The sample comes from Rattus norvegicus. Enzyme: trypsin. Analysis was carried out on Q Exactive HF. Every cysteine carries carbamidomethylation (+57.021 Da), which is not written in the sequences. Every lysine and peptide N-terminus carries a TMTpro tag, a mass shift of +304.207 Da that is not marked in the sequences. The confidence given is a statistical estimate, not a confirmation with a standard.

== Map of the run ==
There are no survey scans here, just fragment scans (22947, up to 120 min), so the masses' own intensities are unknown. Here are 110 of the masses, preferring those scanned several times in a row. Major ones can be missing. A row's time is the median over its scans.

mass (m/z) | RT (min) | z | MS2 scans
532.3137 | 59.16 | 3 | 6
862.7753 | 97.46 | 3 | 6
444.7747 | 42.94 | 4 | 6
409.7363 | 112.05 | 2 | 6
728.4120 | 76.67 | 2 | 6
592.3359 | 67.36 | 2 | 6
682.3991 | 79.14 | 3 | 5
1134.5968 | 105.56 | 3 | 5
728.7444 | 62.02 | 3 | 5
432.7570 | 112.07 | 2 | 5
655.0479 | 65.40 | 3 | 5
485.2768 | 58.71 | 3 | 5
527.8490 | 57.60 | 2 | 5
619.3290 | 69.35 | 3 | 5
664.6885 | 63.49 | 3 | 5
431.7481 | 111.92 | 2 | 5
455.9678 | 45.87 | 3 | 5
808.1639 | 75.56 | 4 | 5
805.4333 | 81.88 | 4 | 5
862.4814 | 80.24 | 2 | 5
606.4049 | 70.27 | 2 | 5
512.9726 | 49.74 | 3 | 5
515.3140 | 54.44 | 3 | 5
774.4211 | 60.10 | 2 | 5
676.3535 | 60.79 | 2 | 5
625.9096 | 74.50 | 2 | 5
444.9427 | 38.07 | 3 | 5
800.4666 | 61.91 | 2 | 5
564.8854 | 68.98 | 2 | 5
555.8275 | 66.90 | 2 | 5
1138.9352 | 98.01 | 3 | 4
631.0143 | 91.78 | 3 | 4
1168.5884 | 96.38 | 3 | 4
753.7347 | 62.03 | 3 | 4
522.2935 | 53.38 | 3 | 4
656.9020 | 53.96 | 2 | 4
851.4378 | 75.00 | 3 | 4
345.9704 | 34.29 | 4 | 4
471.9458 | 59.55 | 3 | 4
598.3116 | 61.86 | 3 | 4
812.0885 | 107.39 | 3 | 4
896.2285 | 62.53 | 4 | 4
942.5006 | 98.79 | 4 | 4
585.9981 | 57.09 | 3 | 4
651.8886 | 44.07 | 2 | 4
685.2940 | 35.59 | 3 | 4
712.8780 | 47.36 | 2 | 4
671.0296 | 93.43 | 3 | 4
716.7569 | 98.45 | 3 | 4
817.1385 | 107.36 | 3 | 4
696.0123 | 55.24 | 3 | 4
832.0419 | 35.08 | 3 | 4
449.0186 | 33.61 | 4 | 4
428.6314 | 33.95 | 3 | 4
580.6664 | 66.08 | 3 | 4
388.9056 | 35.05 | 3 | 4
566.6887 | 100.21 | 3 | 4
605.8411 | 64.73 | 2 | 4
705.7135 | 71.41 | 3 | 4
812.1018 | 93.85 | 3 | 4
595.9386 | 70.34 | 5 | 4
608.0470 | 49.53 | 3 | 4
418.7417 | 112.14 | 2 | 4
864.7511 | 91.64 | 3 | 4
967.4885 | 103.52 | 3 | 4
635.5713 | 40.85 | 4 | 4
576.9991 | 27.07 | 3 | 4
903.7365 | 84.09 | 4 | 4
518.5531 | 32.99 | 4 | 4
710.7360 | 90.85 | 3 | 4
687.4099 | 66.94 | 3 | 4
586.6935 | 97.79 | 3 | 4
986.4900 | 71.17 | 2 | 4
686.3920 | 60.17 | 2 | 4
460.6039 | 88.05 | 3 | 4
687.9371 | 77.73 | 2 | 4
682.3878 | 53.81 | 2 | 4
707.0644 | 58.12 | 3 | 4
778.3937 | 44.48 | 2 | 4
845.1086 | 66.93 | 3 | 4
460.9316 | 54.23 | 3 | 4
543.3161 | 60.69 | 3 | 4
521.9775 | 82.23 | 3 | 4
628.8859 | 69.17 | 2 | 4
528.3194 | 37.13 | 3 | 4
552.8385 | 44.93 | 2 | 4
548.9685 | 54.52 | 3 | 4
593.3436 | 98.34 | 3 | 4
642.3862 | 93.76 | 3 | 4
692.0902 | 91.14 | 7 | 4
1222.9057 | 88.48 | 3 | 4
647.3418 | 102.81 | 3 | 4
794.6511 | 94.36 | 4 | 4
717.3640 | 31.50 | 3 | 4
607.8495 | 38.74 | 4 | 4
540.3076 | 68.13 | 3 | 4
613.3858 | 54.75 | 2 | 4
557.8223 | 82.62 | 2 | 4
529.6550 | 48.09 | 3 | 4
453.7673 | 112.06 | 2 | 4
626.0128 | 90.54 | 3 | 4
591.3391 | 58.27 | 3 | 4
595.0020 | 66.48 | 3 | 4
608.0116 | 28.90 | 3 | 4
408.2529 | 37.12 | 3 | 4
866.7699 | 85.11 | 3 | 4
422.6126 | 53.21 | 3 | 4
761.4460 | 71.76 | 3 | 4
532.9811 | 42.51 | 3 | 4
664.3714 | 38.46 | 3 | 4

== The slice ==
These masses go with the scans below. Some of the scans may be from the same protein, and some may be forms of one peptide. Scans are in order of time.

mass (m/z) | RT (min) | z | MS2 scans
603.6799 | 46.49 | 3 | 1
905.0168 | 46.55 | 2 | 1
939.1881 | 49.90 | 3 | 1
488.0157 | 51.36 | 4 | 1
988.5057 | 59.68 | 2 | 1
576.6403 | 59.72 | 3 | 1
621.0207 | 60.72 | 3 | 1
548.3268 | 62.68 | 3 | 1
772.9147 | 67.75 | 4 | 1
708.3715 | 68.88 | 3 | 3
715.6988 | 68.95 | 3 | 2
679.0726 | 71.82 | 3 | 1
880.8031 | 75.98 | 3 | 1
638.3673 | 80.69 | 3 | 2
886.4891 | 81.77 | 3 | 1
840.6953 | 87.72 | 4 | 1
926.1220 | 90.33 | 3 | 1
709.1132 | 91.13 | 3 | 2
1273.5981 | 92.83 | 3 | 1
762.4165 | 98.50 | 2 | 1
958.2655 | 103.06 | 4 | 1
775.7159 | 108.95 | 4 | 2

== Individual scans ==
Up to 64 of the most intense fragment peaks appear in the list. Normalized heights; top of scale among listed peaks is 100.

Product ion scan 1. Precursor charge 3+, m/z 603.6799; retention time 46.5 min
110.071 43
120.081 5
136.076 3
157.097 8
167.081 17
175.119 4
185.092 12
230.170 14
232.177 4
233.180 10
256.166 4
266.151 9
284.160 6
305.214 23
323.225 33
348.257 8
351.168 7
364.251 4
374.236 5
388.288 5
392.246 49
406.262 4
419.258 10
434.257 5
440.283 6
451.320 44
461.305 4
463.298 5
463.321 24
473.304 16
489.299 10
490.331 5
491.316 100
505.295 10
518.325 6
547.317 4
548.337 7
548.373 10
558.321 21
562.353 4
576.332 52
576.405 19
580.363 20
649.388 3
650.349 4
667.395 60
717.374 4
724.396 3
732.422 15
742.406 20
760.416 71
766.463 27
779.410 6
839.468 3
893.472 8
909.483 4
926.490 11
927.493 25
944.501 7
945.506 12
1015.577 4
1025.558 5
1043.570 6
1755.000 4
Ion assignments: {"451.320": "y1+ +K", "580.363": "y2+ +E", "667.395": "y3+ +S", "766.463": "y4+ +V", "489.299": "b2+ +PS", "576.332": "b3+ +S", "760.416": "b5+ +PS", "944.501": "b7+ +PS", "1043.570": "b8+ +V", "562.353": "y2-H2O+", "649.388": "y3-H2O+", "558.321": "b3-H2O+", "742.406": "b5-H2O+", "926.490": "b7-H2O+", "1025.558": "b8-H2O+", "461.305": "a2+", "548.337": "a3+", "732.422": "a5+", "1015.577": "a8+", "266.151": "internal PSV-H2O", "284.160": "internal PSV", "305.214": "intact tag"}
Plausible peptides:
  PSSPSPSVVSEK | 85%
  SPSPSPSVVSEK | 15%
From: Calcium-dependent secretion activator 1 (Cadps, Q62717)

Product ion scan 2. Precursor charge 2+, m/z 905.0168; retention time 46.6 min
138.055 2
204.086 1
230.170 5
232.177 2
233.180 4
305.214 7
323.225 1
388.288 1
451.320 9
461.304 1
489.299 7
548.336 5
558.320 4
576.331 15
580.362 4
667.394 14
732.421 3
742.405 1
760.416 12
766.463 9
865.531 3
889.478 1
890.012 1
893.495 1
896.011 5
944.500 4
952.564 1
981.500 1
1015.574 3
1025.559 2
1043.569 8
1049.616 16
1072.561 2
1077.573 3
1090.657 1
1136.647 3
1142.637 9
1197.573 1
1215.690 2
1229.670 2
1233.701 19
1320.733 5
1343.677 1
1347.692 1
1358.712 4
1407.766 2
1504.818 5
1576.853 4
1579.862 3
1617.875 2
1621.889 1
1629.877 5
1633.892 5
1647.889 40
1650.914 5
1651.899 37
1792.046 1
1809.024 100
The same neutral mass as scan 1, at another charge and at about the same time. Recurring here: that scan's b3+, b5+, b7+, b8+, y1+, y2+, y3+ and y4+.
Ion assignments: {"451.320": "y1+ +K", "580.362": "y2+ +E", "667.394": "y3+ +S", "766.463": "y4+ +V", "865.531": "y5+ +V", "952.564": "y6+ +S", "1049.616": "y7+ +P", "1136.647": "y8+ +S", "1233.701": "y9+ +P", "1320.733": "y10+ +S", "1407.766": "y11+ +S", "489.299": "b2+ +PS", "576.331": "b3+ +S", "760.416": "b5+ +PS", "944.500": "b7+ +PS", "1043.569": "b8+ +V", "1142.637": "b9+ +V", "1229.670": "b10+ +S", "1358.712": "b11+ +E", "1215.690": "y9-H2O+", "558.320": "b3-H2O+", "742.405": "b5-H2O+", "1025.559": "b8-H2O+", "461.304": "a2+", "548.336": "a3+", "732.421": "a5+", "1015.574": "a8+", "896.011": "prec-H2O++", "1809.024": "prec+", "305.214": "intact tag"}
Plausible peptides:
  PSSPSPSVVSEK | 99%
From: Calcium-dependent secretion activator 1 (Cadps, Q62717)

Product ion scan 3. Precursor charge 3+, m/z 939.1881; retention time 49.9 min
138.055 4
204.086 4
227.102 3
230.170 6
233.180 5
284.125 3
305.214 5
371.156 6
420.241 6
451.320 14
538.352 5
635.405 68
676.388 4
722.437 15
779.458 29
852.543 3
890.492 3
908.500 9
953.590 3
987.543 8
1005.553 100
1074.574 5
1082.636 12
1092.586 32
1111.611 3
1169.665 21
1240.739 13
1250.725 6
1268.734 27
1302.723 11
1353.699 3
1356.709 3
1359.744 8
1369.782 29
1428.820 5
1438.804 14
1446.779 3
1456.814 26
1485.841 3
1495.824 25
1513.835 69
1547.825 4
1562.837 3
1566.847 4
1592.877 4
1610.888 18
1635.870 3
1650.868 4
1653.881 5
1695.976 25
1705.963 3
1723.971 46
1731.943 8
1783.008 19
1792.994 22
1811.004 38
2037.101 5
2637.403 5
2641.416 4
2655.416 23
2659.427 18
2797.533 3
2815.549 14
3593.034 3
Ion assignments: {"451.320": "y1+ +K", "538.352": "y2+ +S", "635.405": "y3+ +P", "722.437": "y4+ +S", "779.458": "y5+ +G", "908.500": "y6+ +E", "1005.553": "y7+ +P", "1092.586": "y8+ +S", "1302.723": "y10+ +PL", "1359.744": "y11+ +G", "1446.779": "y12+ +S", "1547.825": "y13+ +T", "420.241": "b1+ +D", "852.543": "b2+ +K", "953.590": "b3+ +T", "1082.636": "b4+ +E", "1169.665": "b5+ +S", "1268.734": "b6+ +V", "1369.782": "b7+ +T", "1456.814": "b8+ +S", "1513.835": "b9+ +G", "1610.888": "b10+ +P", "1723.971": "b11+ +L", "1811.004": "b12+ +S", "2037.101": "b14+ +PE", "890.492": "y6-H2O+", "987.543": "y7-H2O+", "1074.574": "y8-H2O+", "1250.725": "b6-H2O+", "676.388": "b7-H2O++", "1438.804": "b8-H2O+", "1495.824": "b9-H2O+", "1592.877": "b10-H2O+", "1705.963": "b11-H2O+", "1792.994": "b12-H2O+", "1240.739": "a6+", "1428.820": "a8+", "1485.841": "a9+", "1695.976": "a11+", "1783.008": "a12+", "2815.549": "prec+", "227.102": "internal PE", "284.125": "internal PEG", "371.156": "internal SPEG", "305.214": "intact tag"}
Plausible peptides:
  DKTESVTSGPLSPEGSPSK | 99%
From: Beta-adducin (Add2, Q05764)

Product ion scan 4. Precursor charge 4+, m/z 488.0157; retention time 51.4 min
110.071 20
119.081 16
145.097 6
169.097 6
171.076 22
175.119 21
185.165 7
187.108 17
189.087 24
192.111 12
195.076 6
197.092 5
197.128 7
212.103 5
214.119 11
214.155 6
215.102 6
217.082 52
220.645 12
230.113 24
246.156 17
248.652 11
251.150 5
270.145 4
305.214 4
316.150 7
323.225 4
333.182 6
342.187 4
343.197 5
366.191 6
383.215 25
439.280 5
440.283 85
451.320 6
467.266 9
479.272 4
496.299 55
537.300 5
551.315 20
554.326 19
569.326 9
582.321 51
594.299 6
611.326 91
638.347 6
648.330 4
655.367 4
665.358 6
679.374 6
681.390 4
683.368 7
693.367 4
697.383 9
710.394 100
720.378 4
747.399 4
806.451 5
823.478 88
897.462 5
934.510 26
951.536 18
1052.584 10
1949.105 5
Ion assignments: {"175.119": "y1+ +R", "246.156": "y2+ +A", "383.215": "y3+ +H", "192.111": "y3++", "496.299": "y4+ +L", "248.652": "y4++", "611.326": "y5+ +D", "710.394": "y6+ +V", "823.478": "y7+ +L", "951.536": "y8+ +Q", "1052.584": "y9+ +T", "897.462": "b5+", "366.191": "y3-NH3+", "479.272": "y4-NH3+", "594.299": "y5-NH3+", "693.367": "y6-NH3+", "806.451": "y7-NH3+", "934.510": "y8-NH3+", "467.266": "y8-H2O++", "187.108": "internal DV-CO", "212.103": "internal TQ-H2O", "214.119": "internal VN", "215.102": "internal DV", "230.113": "internal TQ", "251.150": "internal LH", "343.197": "internal TQL", "110.071": "imm. H", "305.214": "intact tag"}
Plausible peptides:
  TDVNYTQLVDLHAR | 99%
From: Phospholipid hydroperoxide glutathione peroxidase (Gpx4, P36970)

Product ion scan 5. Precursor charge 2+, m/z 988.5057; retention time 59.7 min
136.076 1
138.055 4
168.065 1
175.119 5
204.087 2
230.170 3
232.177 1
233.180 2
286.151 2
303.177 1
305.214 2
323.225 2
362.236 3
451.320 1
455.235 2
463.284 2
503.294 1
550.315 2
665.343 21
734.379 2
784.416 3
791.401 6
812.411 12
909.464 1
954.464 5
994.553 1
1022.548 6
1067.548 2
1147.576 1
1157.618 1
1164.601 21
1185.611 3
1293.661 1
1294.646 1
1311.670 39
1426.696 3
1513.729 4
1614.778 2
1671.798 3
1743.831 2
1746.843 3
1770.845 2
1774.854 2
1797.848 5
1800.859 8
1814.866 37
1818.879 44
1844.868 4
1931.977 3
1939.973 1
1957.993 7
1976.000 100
Ion assignments: {"175.119": "y1+ +R", "303.177": "y2+ +Q", "503.294": "y4+ +TV", "734.379": "y7+ +GSS", "791.401": "y8+ +G", "954.464": "y9+ +Y", "1067.548": "y10+ +L", "1164.601": "y11+ +P", "1311.670": "y12+ +F", "1426.696": "y13+ +D", "1513.729": "y14+ +S", "1614.778": "y15+ +T", "362.236": "b1+ +G", "463.284": "b2+ +T", "550.315": "b3+ +S", "665.343": "b4+ +D", "812.411": "b5+ +F", "909.464": "b6+ +P", "1022.548": "b7+ +L", "1185.611": "b8+ +Y", "286.151": "y2-NH3+", "1147.576": "y11-NH3+", "1293.661": "y12-H2O+", "1294.646": "y12-NH3+", "784.416": "a5+", "994.553": "a7+", "1157.618": "a8+", "1976.000": "prec+", "136.076": "imm. Y", "305.214": "intact tag"}
Plausible peptides:
  GTSDFPLYGGSSTVQR | 99%
From: Alsin (Als2, P0C5Y8)

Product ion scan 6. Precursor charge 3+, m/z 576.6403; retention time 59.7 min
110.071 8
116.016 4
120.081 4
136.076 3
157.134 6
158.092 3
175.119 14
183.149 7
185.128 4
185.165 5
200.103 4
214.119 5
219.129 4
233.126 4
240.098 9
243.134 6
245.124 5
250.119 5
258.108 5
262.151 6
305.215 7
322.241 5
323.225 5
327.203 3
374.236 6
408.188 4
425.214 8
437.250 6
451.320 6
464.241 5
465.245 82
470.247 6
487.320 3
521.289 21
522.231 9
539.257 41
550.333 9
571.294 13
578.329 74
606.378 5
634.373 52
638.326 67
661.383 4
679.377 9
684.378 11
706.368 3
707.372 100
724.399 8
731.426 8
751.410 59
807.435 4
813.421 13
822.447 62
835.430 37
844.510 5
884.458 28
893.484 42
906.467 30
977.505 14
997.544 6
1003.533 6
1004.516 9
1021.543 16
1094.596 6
Ion assignments: {"175.119": "y1+ +R", "262.151": "y2+ +S", "425.214": "y3+ +Y", "539.257": "y4+ +N", "638.326": "y5+ +V", "751.410": "y6+ +L", "822.447": "y7+ +A", "893.484": "y8+ +A", "1021.543": "y9+ +Q", "465.245": "b1+ +C", "578.329": "b2+ +L", "707.372": "b3+ +E", "835.430": "b4+ +Q", "906.467": "b5+ +A", "977.505": "b6+ +A", "158.092": "y1-NH3+", "245.124": "y2-NH3+", "408.188": "y3-NH3+", "522.231": "y4-NH3+", "1003.533": "y9-H2O+", "1004.516": "y9-NH3+", "437.250": "a1+", "550.333": "a2+", "679.377": "a3+", "807.435": "a4+", "157.134": "internal AL-CO", "185.128": "internal AL", "200.103": "internal QA", "214.119": "internal VN", "240.098": "internal EQ-H2O", "243.134": "internal LE", "258.108": "internal EQ", "327.203": "internal LVN", "136.076": "imm. Y", "305.215": "intact tag"}
Plausible peptides:
  CLEQAALVNYSR | 99%
From: Calcium-dependent secretion activator 1 (Cadps, Q62717)

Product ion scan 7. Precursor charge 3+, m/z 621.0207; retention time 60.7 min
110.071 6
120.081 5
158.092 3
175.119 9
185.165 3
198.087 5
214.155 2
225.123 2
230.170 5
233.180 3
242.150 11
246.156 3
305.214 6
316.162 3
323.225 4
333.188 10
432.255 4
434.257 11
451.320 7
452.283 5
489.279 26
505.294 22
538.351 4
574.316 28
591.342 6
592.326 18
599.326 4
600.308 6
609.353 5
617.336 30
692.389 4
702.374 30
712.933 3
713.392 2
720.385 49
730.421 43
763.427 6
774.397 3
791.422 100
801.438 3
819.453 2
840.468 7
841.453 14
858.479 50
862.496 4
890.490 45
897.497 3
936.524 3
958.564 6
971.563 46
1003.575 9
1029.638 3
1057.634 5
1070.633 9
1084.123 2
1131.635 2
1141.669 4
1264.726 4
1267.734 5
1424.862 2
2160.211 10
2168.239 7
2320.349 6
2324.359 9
Ion assignments: {"175.119": "y1+ +R", "246.156": "y2+ +A", "333.188": "y3+ +S", "432.255": "y4+ +V", "489.279": "y5+ +G", "617.336": "y6+ +Q", "730.421": "y7+ +L", "858.479": "y8+ +Q", "971.563": "y9+ +I", "1070.633": "y10+ +V", "1141.669": "y11+ +A", "434.257": "b1+ +E", "505.294": "b2+ +A", "592.326": "b3+ +S", "720.385": "b4+ +Q", "791.422": "b5+ +A", "890.490": "b6+ +V", "1003.575": "b7+ +I", "1131.635": "b8+ +Q", "158.092": "y1-NH3+", "316.162": "y3-NH3+", "599.326": "y6-H2O+", "600.308": "y6-NH3+", "713.392": "y7-NH3+", "840.468": "y8-H2O+", "841.453": "y8-NH3+", "574.316": "b3-H2O+", "702.374": "b4-H2O+", "774.397": "b5-NH3+", "692.389": "a4+", "763.427": "a5+", "862.496": "a6+", "214.155": "internal IQ-CO", "242.150": "internal IQ", "305.214": "intact tag"}
Plausible peptides:
  EASQAVIQLQGVSAR | 99%
From: Kelch-like family member 26 (Klhl26, A0ABK0LIM8)

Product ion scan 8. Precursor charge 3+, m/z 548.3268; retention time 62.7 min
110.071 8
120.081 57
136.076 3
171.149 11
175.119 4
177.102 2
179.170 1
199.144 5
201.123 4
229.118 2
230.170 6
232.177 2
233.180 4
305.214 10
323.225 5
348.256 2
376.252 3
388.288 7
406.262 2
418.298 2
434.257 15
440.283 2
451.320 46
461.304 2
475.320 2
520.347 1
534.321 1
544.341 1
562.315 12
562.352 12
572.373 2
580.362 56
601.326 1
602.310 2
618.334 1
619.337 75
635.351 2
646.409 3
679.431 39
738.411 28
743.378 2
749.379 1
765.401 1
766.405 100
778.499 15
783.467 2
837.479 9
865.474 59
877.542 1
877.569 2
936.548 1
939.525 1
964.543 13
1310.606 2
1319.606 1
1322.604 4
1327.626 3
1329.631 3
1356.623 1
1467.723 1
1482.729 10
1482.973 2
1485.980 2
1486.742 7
Ion assignments: {"451.320": "y1+ +K", "580.362": "y2+ +E", "679.431": "y3+ +V", "778.499": "y4+ +V", "877.569": "y5+ +V", "434.257": "b1+ +E", "562.315": "b2+ +Q", "619.337": "b3+ +G", "766.405": "b4+ +F", "865.474": "b5+ +V", "964.543": "b6+ +V", "562.352": "y2-H2O+", "601.326": "b3-H2O+", "602.310": "b3-NH3+", "749.379": "b4-NH3+", "406.262": "a1+", "534.321": "a2+", "738.411": "a4+", "837.479": "a5+", "936.548": "a6+", "171.149": "internal VV-CO", "199.144": "internal VV", "201.123": "internal VE-CO", "229.118": "internal VE", "120.081": "imm. F", "305.214": "intact tag"}
Plausible peptides:
  EQGFVVVEK | 99%
From: Nuclear receptor coactivator 7 (Ncoa7, F1LWN1)

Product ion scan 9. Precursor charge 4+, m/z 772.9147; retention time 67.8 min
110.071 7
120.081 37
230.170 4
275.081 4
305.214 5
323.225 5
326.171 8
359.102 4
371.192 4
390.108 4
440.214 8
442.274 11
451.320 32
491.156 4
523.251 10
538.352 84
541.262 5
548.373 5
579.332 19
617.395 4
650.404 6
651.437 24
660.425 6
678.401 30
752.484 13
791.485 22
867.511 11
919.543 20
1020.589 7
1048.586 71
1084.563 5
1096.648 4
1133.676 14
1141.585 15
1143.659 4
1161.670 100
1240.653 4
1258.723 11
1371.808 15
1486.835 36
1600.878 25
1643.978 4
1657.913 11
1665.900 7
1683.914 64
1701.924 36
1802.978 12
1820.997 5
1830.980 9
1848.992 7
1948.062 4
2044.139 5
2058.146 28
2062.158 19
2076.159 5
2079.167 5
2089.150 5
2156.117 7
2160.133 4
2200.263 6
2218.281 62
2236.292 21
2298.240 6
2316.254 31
Ion assignments: {"451.320": "y1+ +K", "538.352": "y2+ +S", "651.437": "y3+ +L", "752.484": "y4+ +T", "867.511": "y5+ +D", "1084.563": "y7+ +GC", "1141.585": "y8+ +G", "1240.653": "y9+ +V", "442.274": "b1+ +H", "579.332": "b2+ +H", "678.401": "b3+ +V", "791.485": "b4+ +I", "919.543": "b5+ +Q", "1048.586": "b6+ +E", "1161.670": "b7+ +L", "1258.723": "b8+ +P", "1371.808": "b9+ +L", "1486.835": "b10+ +D", "1600.878": "b11+ +N", "1701.924": "b12+ +T", "1848.992": "b13+ +F", "1948.062": "b14+ +V", "1143.659": "b7-H2O+", "1683.914": "b12-H2O+", "1830.980": "b13-H2O+", "650.404": "a3+", "1020.589": "a6+", "1133.676": "a7+", "1820.997": "a13+", "275.081": "internal GGC", "326.171": "internal PLD", "371.192": "internal IQE", "390.108": "internal GGCD", "440.214": "internal PLDN", "541.262": "internal PLDNT", "110.071": "imm. H", "120.081": "imm. F", "305.214": "intact tag"}
Plausible peptides:
  HHVIQELPLDNTFVGGCDTLSK | 99%
From: Protocadherin 9 (Pcdh9, A0A8I5ZK96)

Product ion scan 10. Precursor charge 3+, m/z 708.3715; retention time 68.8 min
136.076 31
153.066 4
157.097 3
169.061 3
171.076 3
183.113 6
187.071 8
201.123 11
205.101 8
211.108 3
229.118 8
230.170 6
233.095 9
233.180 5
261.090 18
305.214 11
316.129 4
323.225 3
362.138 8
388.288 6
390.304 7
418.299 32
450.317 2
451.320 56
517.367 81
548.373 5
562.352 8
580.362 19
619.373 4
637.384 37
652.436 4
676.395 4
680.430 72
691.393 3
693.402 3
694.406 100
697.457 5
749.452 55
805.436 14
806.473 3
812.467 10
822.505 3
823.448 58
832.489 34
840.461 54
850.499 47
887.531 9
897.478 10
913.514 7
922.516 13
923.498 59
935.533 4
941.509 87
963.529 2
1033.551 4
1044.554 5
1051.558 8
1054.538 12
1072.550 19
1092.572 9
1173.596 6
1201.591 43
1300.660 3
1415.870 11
Ion assignments: {"451.320": "y1+ +K", "580.362": "y2+ +E", "637.384": "y3+ +G", "694.406": "y4+ +G", "823.448": "y5+ +E", "922.516": "y6+ +V", "1051.558": "y7+ +E", "418.299": "b1+ +I", "517.367": "b2+ +V", "680.430": "b3+ +Y", "840.461": "b4+ +C", "941.509": "b5+ +T", "1072.550": "b6+ +M", "1201.591": "b7+ +E", "1300.660": "b8+ +V", "562.352": "y2-H2O+", "619.373": "y3-H2O+", "676.395": "y4-H2O+", "805.436": "y5-H2O+", "1033.551": "y7-H2O+", "923.498": "b5-H2O+", "1054.538": "b6-H2O+", "390.304": "a1+", "652.436": "a3+", "812.467": "a4+", "913.514": "a5+", "1044.554": "a6+", "1173.596": "a7+", "169.061": "internal EG-H2O", "187.071": "internal EG", "201.123": "internal EV-CO", "205.101": "internal TM-CO", "211.108": "internal EV-H2O", "229.118": "internal EV", "233.095": "internal TM", "261.090": "internal ME", "362.138": "internal TME", "136.076": "imm. Y", "305.214": "intact tag"}
Plausible peptides:
  IVYCTMEVEGGEK | 99%
From: Calcium-dependent secretion activator 1 (Cadps, Q62717)

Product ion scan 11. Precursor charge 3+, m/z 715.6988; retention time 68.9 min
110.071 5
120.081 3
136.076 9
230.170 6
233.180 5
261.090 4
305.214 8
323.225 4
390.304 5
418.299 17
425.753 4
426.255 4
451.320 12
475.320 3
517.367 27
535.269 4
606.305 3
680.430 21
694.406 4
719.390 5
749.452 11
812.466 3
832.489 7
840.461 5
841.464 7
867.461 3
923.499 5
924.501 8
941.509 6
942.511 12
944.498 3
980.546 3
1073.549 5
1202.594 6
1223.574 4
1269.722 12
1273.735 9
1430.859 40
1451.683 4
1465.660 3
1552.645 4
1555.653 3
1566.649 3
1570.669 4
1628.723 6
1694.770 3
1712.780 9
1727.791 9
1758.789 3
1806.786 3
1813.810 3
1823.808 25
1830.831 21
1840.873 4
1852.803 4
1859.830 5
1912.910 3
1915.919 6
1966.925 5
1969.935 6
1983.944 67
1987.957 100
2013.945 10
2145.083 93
Compared with scan 10, the neutral mass is about 21.98 Da heavier. Recurring here: scan 10's b1+, b2+, b3+, b4+, b5+, y1+ and y4+. Moved by the same mass: that scan's b7+ to 1223.574, y7+ to 1073.549.
Ion assignments: {"451.320": "y1+ +K", "694.406": "y4+ +GGE", "1073.549": "y7+ +E(na)VE", "1465.660": "y10+ +CTM", "1628.723": "y11+ +Y", "1727.791": "y12+ +V", "418.299": "b1+ +I", "517.367": "b2+ +V", "680.430": "b3+ +Y", "840.461": "b4+ +C", "941.509": "b5+ +T", "1223.574": "b7+ +ME(na)", "1451.683": "b9+ +VE", "1694.770": "b12+ +GGE", "923.499": "b5-H2O+", "390.304": "a1+", "812.466": "a4+", "2145.083": "prec+", "136.076": "imm. Y", "305.214": "intact tag"}
Plausible peptides:
  IVYCTMEVEGGEK, carrying a sodium ion in place of a proton (+21.982 Da) at an undetermined site | 90%
From: Calcium-dependent secretion activator 1 (Cadps, Q62717)

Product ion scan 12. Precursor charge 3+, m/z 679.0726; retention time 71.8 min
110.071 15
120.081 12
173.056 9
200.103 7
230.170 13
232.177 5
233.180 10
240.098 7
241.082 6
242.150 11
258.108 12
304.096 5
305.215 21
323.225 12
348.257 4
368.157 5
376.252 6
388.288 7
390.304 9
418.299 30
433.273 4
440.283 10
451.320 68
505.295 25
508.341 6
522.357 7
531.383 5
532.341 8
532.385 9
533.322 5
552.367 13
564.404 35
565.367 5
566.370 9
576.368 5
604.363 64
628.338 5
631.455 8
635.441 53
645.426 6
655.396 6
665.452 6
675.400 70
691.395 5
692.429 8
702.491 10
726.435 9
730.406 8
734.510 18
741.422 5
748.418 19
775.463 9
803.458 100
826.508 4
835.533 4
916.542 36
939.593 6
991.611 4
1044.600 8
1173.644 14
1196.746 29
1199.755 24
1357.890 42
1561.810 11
Ion assignments: {"451.320": "y1+ +K", "564.404": "y2+ +L", "635.441": "y3+ +A", "734.510": "y4+ +V", "991.611": "y6+ +EQ", "376.252": "b1+ +A", "505.295": "b2+ +E", "604.363": "b3+ +V", "675.400": "b4+ +A", "803.458": "b5+ +Q", "916.542": "b6+ +L", "1044.600": "b7+ +Q", "1173.644": "b8+ +E", "348.257": "a1+", "576.368": "a3+", "775.463": "a5+", "200.103": "internal AQ", "240.098": "internal QE-H2O", "242.150": "internal QL", "258.108": "internal QE", "305.215": "intact tag"}
Plausible peptides:
  AEVAQLQEQVALK | 99%
From: PPFIA binding protein 2 (Ppfibp2, A0A8I5ZVX1)

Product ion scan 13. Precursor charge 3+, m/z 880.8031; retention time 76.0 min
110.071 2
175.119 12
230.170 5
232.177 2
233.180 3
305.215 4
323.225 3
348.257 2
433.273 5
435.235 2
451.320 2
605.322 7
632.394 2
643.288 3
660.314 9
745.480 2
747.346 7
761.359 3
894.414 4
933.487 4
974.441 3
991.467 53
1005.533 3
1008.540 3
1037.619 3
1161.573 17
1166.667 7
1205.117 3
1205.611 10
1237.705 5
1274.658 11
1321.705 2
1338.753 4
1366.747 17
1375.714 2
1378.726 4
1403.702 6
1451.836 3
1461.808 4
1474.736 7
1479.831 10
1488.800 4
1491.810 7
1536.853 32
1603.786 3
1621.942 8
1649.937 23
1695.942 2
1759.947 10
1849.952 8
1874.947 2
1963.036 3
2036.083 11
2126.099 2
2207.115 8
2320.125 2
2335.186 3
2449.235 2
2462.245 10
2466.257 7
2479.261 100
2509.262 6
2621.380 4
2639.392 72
Ion assignments: {"175.119": "y1+ +R", "660.314": "y5+", "747.346": "y6+ +S", "894.414": "y7+ +F", "991.467": "y8+ +P", "1161.573": "y10+ +GL", "1274.658": "y11+ +L", "1403.702": "y12+ +E", "1474.736": "y13+ +A", "1603.786": "y14+ +E", "2036.083": "y15+ +K", "433.273": "b1+ +Q", "605.322": "b3+ +GD", "1037.619": "b4+ +K", "1166.667": "b5+ +E", "1237.705": "b6+ +A", "1366.747": "b7+ +E", "1479.831": "b8+ +L", "1536.853": "b9+ +G", "1649.937": "b10+ +L", "643.288": "y5-NH3+", "974.441": "y8-NH3+", "1461.808": "b8-H2O+", "1338.753": "a7+", "1451.836": "a8+", "1621.942": "a10+", "305.215": "intact tag"}
Plausible peptides:
  QGDKEAELGLPFSPLCDR | 99%
From: Phosphodiesterase (Pde1a, A0A8I5Y792)

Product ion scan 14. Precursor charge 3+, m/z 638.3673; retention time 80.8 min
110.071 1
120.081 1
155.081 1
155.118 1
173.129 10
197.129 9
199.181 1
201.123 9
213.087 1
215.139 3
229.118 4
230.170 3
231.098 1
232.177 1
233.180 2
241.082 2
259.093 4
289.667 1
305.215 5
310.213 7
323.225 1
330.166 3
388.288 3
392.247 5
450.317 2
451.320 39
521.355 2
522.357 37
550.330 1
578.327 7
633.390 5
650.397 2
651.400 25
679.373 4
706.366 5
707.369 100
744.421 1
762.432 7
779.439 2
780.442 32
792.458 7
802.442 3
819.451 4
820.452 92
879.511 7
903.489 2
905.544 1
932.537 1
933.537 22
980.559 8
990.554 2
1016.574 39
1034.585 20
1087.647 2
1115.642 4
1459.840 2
Ion assignments: {"451.320": "y1+ +K", "522.357": "y2+ +A", "651.400": "y3+ +E", "780.442": "y4+ +E", "879.511": "y5+ +V", "980.559": "y6+ +T", "392.247": "b1+ +S", "578.327": "b2+ +W", "707.369": "b3+ +E", "820.452": "b4+ +I", "933.537": "b5+ +I", "1034.585": "b6+ +T", "633.390": "y3-H2O+", "762.432": "y4-H2O+", "802.442": "b4-H2O+", "1016.574": "b6-H2O+", "1115.642": "b7-H2O+", "550.330": "a2+", "679.373": "a3+", "792.458": "a4+", "905.544": "a5+", "173.129": "internal TV-CO", "197.129": "internal IT-H2O", "201.123": "internal TV", "215.139": "internal IT", "229.118": "internal VE", "231.098": "internal EE-CO", "241.082": "internal EE-H2O", "259.093": "internal EE", "330.166": "internal TVE", "305.215": "intact tag"}
Plausible peptides:
  SWEIITVEEAK | 99%
From: Nuclear receptor coactivator 7 (Ncoa7, F1LWN1)

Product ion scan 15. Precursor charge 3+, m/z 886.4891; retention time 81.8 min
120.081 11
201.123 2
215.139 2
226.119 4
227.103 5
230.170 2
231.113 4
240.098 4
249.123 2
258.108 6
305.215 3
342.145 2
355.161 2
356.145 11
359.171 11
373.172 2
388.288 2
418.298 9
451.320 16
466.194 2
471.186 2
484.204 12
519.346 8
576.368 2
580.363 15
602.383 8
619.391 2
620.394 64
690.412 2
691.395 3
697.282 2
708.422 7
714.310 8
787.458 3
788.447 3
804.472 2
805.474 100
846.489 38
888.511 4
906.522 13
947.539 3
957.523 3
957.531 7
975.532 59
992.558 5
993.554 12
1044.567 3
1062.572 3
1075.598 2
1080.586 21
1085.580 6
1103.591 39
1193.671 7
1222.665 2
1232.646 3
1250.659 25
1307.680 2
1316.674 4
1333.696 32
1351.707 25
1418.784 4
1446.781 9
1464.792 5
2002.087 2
Ion assignments: {"451.320": "y1+ +K", "580.363": "y2+ +E", "708.422": "y3+ +Q", "805.474": "y4+ +P", "906.522": "y5+ +T", "993.554": "y6+ +S", "1080.586": "y7+ +S", "1193.671": "y8+ +I", "418.298": "b1+ +I", "519.346": "b2+ +T", "620.394": "b3+ +T", "846.489": "b5+ +PE", "975.532": "b6+ +E", "1103.591": "b7+ +Q", "1250.659": "b8+ +F", "1351.707": "b9+ +T", "1464.792": "b10+ +L", "690.412": "y3-H2O+", "691.395": "y3-NH3+", "787.458": "y4-H2O+", "788.447": "y4-NH3+", "888.511": "y5-H2O+", "1062.572": "y7-H2O+", "602.383": "b3-H2O+", "957.523": "b6-H2O+", "1085.580": "b7-H2O+", "1232.646": "b8-H2O+", "1333.696": "b9-H2O+", "1446.781": "b10-H2O+", "947.539": "a6+", "1075.598": "a7+", "1222.665": "a8+", "201.123": "internal IS", "215.139": "internal TL", "226.119": "internal PQ", "227.103": "internal PE", "231.113": "internal FT-H2O", "240.098": "internal EQ-H2O", "249.123": "internal FT", "258.108": "internal EQ", "355.161": "internal PQE", "356.145": "internal PEE", "373.172": "internal SSTP", "484.204": "internal PEEQ", "120.081": "imm. F", "305.215": "intact tag"}
Plausible peptides:
  ITTPEEQFTLISSTPQEK | 99%
From: Alsin (Als2, P0C5Y8)

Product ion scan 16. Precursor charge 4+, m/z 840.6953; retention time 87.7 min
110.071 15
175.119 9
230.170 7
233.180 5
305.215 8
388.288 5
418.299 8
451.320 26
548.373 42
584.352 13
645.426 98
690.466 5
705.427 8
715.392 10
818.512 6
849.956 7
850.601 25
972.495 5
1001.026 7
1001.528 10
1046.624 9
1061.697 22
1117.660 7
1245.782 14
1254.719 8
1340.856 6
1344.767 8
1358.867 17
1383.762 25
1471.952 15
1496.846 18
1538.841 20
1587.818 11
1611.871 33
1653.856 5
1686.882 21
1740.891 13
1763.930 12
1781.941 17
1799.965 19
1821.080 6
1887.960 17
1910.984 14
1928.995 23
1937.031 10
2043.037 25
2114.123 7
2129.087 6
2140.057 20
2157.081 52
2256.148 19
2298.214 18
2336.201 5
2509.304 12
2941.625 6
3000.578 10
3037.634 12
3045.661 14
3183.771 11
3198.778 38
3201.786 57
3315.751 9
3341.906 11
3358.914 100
Ion assignments: {"451.320": "y1+ +K", "548.373": "y2+ +P", "645.426": "y3+ +P", "705.427": "b3+ +WTI", "818.512": "b4+ +L", "1046.624": "b6+ +LD", "1117.660": "b7+ +A", "1254.719": "b8+ +H", "1383.762": "b9+ +E", "1496.846": "b10+ +I", "1611.871": "b11+ +D", "849.956": "b12++ +S", "1799.965": "b13+ +T", "1928.995": "b14+ +E", "2043.037": "b15+ +N", "2157.081": "b16+ +N", "2256.148": "b17+ +V", "1781.941": "b13-H2O+", "1910.984": "b14-H2O+", "2140.057": "b16-NH3+", "2129.087": "a16+", "110.071": "imm. H", "305.215": "intact tag"}
Plausible peptides:
  WTILLDAHEIDSTENNVVETEPPK via the M+1 peak | 90%
  WTILLDAHEIDSTENN(deam)VVETEPPK | 5%
From: Diacylglycerol kinase theta (Dgkq, D3ZEY4)

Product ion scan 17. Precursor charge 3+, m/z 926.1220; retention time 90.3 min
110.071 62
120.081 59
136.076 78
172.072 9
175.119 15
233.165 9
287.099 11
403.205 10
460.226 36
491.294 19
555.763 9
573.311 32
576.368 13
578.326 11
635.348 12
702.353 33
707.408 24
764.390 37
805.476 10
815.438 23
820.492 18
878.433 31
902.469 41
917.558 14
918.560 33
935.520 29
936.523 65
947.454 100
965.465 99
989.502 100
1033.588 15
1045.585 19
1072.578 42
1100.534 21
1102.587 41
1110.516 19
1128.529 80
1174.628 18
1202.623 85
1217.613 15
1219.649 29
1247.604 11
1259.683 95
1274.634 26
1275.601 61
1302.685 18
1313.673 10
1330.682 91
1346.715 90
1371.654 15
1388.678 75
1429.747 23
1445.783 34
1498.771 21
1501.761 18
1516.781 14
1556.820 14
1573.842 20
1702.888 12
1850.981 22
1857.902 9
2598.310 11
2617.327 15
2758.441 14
Ion assignments: {"175.119": "y1+ +R", "403.205": "y5+", "460.226": "y6+ +G", "573.311": "y7+ +L", "702.353": "y8+ +E", "815.438": "y9+ +L", "902.469": "y10+ +S", "989.502": "y11+ +S", "1102.587": "y12+ +I", "1217.613": "y13+ +D", "1274.634": "y14+ +G", "1501.761": "y16+ +IN", "491.294": "b1+ +W", "578.326": "b2+ +S", "635.348": "b3+ +G", "764.390": "b4+ +E", "878.433": "b5+ +N", "965.465": "b6+ +S", "1128.529": "b7+ +Y", "1275.601": "b8+ +F", "1388.678": "b9+ +I", "947.454": "b6-H2O+", "1110.516": "b7-H2O+", "1371.654": "b9-NH3+", "1100.534": "a7+", "1247.604": "a8+", "172.072": "internal NG", "287.099": "internal NGD", "120.081": "imm. F", "136.076": "imm. Y"}
Plausible peptides:
  WSGENSYFINGDISSLELGGGGGR | 99%
From: Nuclear receptor coactivator 7 (Ncoa7, F1LWN1)
Likely interfering peptide: GLTMLDHEQVSPEDLGAQFLIR [z=3] - b3+ 576.368, b4+ 707.408, b5+ 820.492, y8+ 917.558, b6+ 935.520, b7+ 1072.578

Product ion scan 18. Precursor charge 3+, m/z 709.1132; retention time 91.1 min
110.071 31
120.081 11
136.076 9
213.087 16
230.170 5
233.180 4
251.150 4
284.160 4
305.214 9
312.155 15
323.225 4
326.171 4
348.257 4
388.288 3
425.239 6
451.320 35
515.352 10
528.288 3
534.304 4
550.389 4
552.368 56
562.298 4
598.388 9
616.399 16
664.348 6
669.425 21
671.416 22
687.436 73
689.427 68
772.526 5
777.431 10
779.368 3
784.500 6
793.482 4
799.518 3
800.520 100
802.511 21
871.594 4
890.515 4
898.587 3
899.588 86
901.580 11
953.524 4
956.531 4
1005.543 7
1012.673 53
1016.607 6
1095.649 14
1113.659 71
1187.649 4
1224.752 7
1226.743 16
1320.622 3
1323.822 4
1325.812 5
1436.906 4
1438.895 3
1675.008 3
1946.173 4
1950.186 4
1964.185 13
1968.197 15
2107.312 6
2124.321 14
Ion assignments: {"451.320": "y1+ +K", "552.368": "y2+ +T", "689.427": "y3+ +H", "802.511": "y4+ +L", "901.580": "y5+ +V", "1016.607": "y6+ +D", "1113.659": "y7+ +P", "1226.743": "y8+ +L", "1325.812": "y9+ +V", "1438.895": "y10+ +L", "515.352": "b2+ +PL", "616.399": "b3+ +T", "687.436": "b4+ +A", "800.520": "b5+ +L", "899.588": "b6+ +V", "1012.673": "b7+ +L", "1224.752": "b9+ +PD", "1323.822": "b10+ +V", "1436.906": "b11+ +L", "1675.008": "b13+ +HT", "671.416": "y3-H2O+", "784.500": "y4-H2O+", "1095.649": "y7-H2O+", "598.388": "b3-H2O+", "669.425": "b4-H2O+", "772.526": "a5+", "871.594": "a6+", "213.087": "internal PD", "251.150": "internal LH", "312.155": "internal PDV", "326.171": "internal LPD", "425.239": "internal VLPD", "562.298": "internal PDVLH", "110.071": "imm. H", "305.214": "intact tag"}
Plausible peptides:
  PLTALVLPDVLHTK | 99%
From: Diacylglycerol kinase theta (Dgkq, D3ZEY4)

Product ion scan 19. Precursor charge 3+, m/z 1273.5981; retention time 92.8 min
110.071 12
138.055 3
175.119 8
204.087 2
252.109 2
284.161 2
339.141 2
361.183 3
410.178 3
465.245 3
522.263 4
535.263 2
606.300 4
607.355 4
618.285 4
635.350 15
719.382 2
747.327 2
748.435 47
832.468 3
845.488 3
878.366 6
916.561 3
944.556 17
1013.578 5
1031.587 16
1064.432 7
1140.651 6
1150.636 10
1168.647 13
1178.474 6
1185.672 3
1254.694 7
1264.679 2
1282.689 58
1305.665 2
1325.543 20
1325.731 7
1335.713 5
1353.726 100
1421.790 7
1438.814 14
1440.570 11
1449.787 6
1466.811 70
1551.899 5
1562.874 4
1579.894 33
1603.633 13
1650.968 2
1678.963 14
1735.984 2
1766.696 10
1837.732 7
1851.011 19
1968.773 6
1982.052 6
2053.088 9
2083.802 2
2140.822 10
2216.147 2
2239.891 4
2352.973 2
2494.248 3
Ion assignments: {"175.119": "y1+ +R", "361.183": "y3+ +AD", "618.285": "y5+ +QE", "747.327": "y6+ +E", "878.366": "y7+ +M", "1064.432": "y9+ +GE", "1178.474": "y10+ +N", "1325.543": "y11+ +F", "1440.570": "y12+ +D", "1603.633": "y13+ +Y", "1766.696": "y14+ +Y", "1837.732": "y15+ +A", "1968.773": "y16+ +M", "2083.802": "y17+ +D", "2140.822": "y18+ +G", "2239.891": "y19+ +V", "2352.973": "y20+ +L", "465.245": "b1+ +C", "522.263": "b2+ +G", "635.350": "b3+ +L", "748.435": "b4+ +L", "845.488": "b5+ +P", "944.556": "b6+ +V", "1031.587": "b7+ +S", "1168.647": "b8+ +H", "1282.689": "b9+ +N", "1353.726": "b10+ +A", "1466.811": "b11+ +L", "1579.894": "b12+ +L", "1678.963": "b13+ +V", "1735.984": "b14+ +G", "1851.011": "b15+ +D", "1982.052": "b16+ +M", "2053.088": "b17+ +A", "2216.147": "b18+ +Y", "2494.248": "b20+ +YD", "1013.578": "b7-H2O+", "1150.636": "b8-H2O+", "1264.679": "b9-H2O+", "1335.713": "b10-H2O+", "1449.787": "b11-NH3+", "1562.874": "b12-NH3+", "607.355": "a3+", "916.561": "a6+", "1140.651": "a8+", "1254.694": "a9+", "1325.731": "a10+", "1438.814": "a11+", "1551.899": "a12+", "1650.968": "a13+", "252.109": "internal HN", "284.161": "internal PVS", "339.141": "internal SHN", "410.178": "internal SHNA", "535.263": "internal PVSHN", "606.300": "internal PVSHNA", "110.071": "imm. H"}
Plausible peptides:
  CGLLPVSHNALLVGDMAYYDFNGEMEQEADR | 99%
From: Beta-adducin (Add2, Q05764)

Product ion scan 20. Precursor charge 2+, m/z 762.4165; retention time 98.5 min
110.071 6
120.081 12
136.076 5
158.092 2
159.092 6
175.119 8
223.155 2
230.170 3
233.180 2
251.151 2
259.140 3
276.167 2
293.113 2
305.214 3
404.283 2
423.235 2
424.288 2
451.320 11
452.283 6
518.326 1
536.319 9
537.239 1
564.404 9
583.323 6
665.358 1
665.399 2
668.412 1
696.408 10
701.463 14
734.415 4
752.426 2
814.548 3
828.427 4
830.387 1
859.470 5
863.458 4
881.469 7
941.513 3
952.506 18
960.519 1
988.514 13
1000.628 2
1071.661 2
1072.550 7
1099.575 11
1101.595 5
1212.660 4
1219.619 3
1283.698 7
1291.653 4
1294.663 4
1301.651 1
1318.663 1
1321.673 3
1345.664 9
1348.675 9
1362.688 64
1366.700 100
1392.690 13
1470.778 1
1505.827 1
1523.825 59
Ion assignments: {"175.119": "y1+ +R", "276.167": "y2+ +T", "423.235": "y3+ +F", "536.319": "y4+ +L", "665.358": "y5+ +E", "828.427": "y6+ +Y", "941.513": "y7+ +I", "1072.550": "y8+ +M", "452.283": "b1+ +F", "583.323": "b2+ +M", "696.408": "b3+ +I", "859.470": "b4+ +Y", "988.514": "b5+ +E", "1101.595": "b6+ +L", "158.092": "y1-NH3+", "259.140": "y2-NH3+", "424.288": "a1+", "668.412": "a3+", "960.519": "a5+", "1523.825": "prec+", "537.239": "internal MIYE", "120.081": "imm. F", "136.076": "imm. Y", "305.214": "intact tag"}
Plausible peptides:
  FMIYELFTR | 99%
From: Phosphodiesterase (Pde1a, A0A8I5Y792)
Likely interfering peptide: VNFSEAFIAWIHIK [z=3] - y1+ 451.320, b2+ 518.326, y2+ 564.404, b3+ 665.399, y3+ 701.463, b4+ 752.426, y4+ 814.548, b5+ 881.469, b6+ 952.506, y5+ 1000.628, y6+ 1071.661, b7+ 1099.575, b8+ 1212.660, b9+ 1283.698

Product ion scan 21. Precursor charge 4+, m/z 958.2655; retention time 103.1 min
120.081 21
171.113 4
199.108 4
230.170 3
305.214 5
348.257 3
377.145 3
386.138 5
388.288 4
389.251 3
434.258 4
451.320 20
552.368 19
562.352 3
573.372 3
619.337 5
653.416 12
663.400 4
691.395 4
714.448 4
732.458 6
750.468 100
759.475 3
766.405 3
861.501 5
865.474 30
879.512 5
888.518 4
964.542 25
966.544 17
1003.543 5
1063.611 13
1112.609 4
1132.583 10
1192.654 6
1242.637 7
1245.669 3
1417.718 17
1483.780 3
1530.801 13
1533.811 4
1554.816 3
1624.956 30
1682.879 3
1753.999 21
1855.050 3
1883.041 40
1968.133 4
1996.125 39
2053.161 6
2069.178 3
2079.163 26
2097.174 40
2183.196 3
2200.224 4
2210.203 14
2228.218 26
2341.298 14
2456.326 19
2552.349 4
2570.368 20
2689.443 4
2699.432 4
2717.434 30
Compared with scan 8, the neutral mass is about 2187.07 Da heavier. The peaks in common include scan 8's b1+, b3+, b4+, b5+, b6+ and y1+.
Ion assignments: {"451.320": "y1+ +K", "552.368": "y2+ +T", "653.416": "y3+ +T", "750.468": "y4+ +P", "879.512": "y5+ +E", "966.544": "y6+ +S", "434.258": "b1+ +E", "619.337": "b3+ +QG", "766.405": "b4+ +F", "865.474": "b5+ +V", "964.542": "b6+ +V", "1063.611": "b7+ +V", "1192.654": "b8+ +E", "1624.956": "b9+ +K", "1753.999": "b10+ +E", "1883.041": "b11+ +E", "1996.125": "b12+ +L", "2097.174": "b13+ +T", "2228.218": "b14+ +M", "2341.298": "b15+ +I", "2456.326": "b16+ +D", "2570.368": "b17+ +N", "2717.434": "b18+ +F", "732.458": "y4-H2O+", "861.501": "y5-H2O+", "2079.163": "b13-H2O+", "2210.203": "b14-H2O+", "2552.349": "b17-H2O+", "2699.432": "b18-H2O+", "1855.050": "a11+", "1968.133": "a12+", "2069.178": "a13+", "2200.224": "a14+", "2689.443": "a18+", "171.113": "internal PT-CO", "199.108": "internal PT", "377.145": "internal DNF", "562.352": "internal EK", "691.395": "internal EKE", "120.081": "imm. F", "305.214": "intact tag"}
Plausible peptides:
  EQGFVVVEKEELTMIDNFFSEPTTK | 99%
From: Nuclear receptor coactivator 7 (Ncoa7, F1LWN1)

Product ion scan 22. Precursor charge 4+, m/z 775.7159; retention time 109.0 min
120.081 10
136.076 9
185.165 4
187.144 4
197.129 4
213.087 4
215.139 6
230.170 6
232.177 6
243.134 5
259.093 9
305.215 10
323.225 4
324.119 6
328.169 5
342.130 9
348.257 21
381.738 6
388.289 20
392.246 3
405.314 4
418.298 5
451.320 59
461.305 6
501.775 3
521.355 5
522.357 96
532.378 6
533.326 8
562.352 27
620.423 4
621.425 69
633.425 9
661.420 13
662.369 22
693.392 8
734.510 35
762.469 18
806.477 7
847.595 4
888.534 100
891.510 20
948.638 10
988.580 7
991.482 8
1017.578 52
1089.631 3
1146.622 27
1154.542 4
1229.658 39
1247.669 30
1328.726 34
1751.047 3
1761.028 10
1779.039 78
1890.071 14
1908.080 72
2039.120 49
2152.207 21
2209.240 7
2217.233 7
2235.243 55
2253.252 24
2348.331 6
Ion assignments: {"451.320": "y1+ +K", "522.357": "y2+ +A", "621.425": "y3+ +V", "734.510": "y4+ +L", "847.595": "y5+ +L", "948.638": "y6+ +T", "418.298": "b1+ +I", "533.326": "b2+ +D", "662.369": "b3+ +E", "888.534": "b5+ +LI", "1017.578": "b6+ +E", "1146.622": "b7+ +E", "1247.669": "b8+ +T", "1779.039": "b10+ +VK", "1908.080": "b11+ +E", "2039.120": "b12+ +M", "2152.207": "b13+ +I", "2253.252": "b14+ +T", "1229.658": "b8-H2O+", "1328.726": "b9-H2O+", "1761.028": "b10-H2O+", "1890.071": "b11-H2O+", "2235.243": "b14-H2O+", "2348.331": "b15-H2O+", "1751.047": "a10+", "187.144": "internal IT-CO", "197.129": "internal IT-H2O", "215.139": "internal IT", "243.134": "internal EL", "259.093": "internal EE", "532.378": "internal VK", "562.352": "internal KE", "633.425": "internal TVK", "661.420": "internal VKE", "693.392": "internal KEM", "762.469": "internal ETVK", "806.477": "internal KEMI", "305.215": "intact tag"}
Plausible peptides:
  IDELIEETVKEMITLLVAK | 99%
From: Calcium-dependent secretion activator 1 (Cadps, Q62717)

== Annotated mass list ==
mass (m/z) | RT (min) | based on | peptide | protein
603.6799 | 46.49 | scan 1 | PSSPSPSVVSEK | Cadps
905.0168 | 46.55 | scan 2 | PSSPSPSVVSEK | Cadps
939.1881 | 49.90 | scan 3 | DKTESVTSGPLSPEGSPSK | Add2
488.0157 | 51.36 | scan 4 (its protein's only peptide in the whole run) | TDVNYTQLVDLHAR | Gpx4 (rests on one peptide)
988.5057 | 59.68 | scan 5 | GTSDFPLYGGSSTVQR | Als2
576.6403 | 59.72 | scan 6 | CLEQAALVNYSR | Cadps
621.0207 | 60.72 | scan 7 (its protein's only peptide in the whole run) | EASQAVIQLQGVSAR | Klhl26 (rests on one peptide)
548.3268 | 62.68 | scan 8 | EQGFVVVEK | Ncoa7
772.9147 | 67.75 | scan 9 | HHVIQELPLDNTFVGGCDTLSK | Pcdh9
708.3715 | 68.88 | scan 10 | IVYCTMEVEGGEK | Cadps
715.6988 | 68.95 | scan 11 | IVYCTMEVEGGEK with a sodium ion in place of a proton (+21.982 Da) (unlocalised) | Cadps
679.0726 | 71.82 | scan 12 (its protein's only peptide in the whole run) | AEVAQLQEQVALK | Ppfibp2 (rests on one peptide)
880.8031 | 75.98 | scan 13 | QGDKEAELGLPFSPLCDR | Pde1a
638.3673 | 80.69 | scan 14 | SWEIITVEEAK | Ncoa7
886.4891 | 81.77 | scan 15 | ITTPEEQFTLISSTPQEK | Als2
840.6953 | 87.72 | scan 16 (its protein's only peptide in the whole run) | WTILLDAHEIDSTENNVVETEPPK via the M+1 peak | Dgkq (rests on one peptide)
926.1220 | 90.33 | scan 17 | WSGENSYFINGDISSLELGGGGGR | Ncoa7
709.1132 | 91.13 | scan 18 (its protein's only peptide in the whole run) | PLTALVLPDVLHTK | Dgkq (rests on one peptide)
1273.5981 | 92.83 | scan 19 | CGLLPVSHNALLVGDMAYYDFNGEMEQEADR | Add2
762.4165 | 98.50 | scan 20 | FMIYELFTR | Pde1a
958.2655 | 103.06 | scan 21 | EQGFVVVEKEELTMIDNFFSEPTTK | Ncoa7
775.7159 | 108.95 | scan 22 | IDELIEETVKEMITLLVAK | Cadps

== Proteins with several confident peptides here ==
- Scans 1, 2, 6, 10, 11 and 22: 4 peptides of Calcium-dependent secretion activator 1 (Cadps, Q62717). These scans cover residues 87-98, 416-428, 839-850 and 1102-1120 of its 1289 residues.
- Scans 3 and 19: 2 peptides of Beta-adducin (Add2, Q05764). These scans cover residues 241-271 and 681-699 of its 725 residues.
- Scans 5 and 15: 2 peptides of Alsin (Als2, P0C5Y8). These scans cover residues 970-987 and 1004-1019 of its 1651 residues.
- Scans 8, 14, 17 and 21: 4 peptides of Nuclear receptor coactivator 7 (Ncoa7, F1LWN1). These scans cover residues 722-757 and 880-903 of its 968 residues.
- Scans 13 and 20: 2 peptides of Phosphodiesterase (Pde1a, A0A8I5Y792). These scans cover residues 201-209 and 414-431 of its 565 residues.
- Scans 16 and 18: 2 peptides of Diacylglycerol kinase theta (Dgkq, D3ZEY4). These scans cover residues 563-576 and 710-733 of its 937 residues.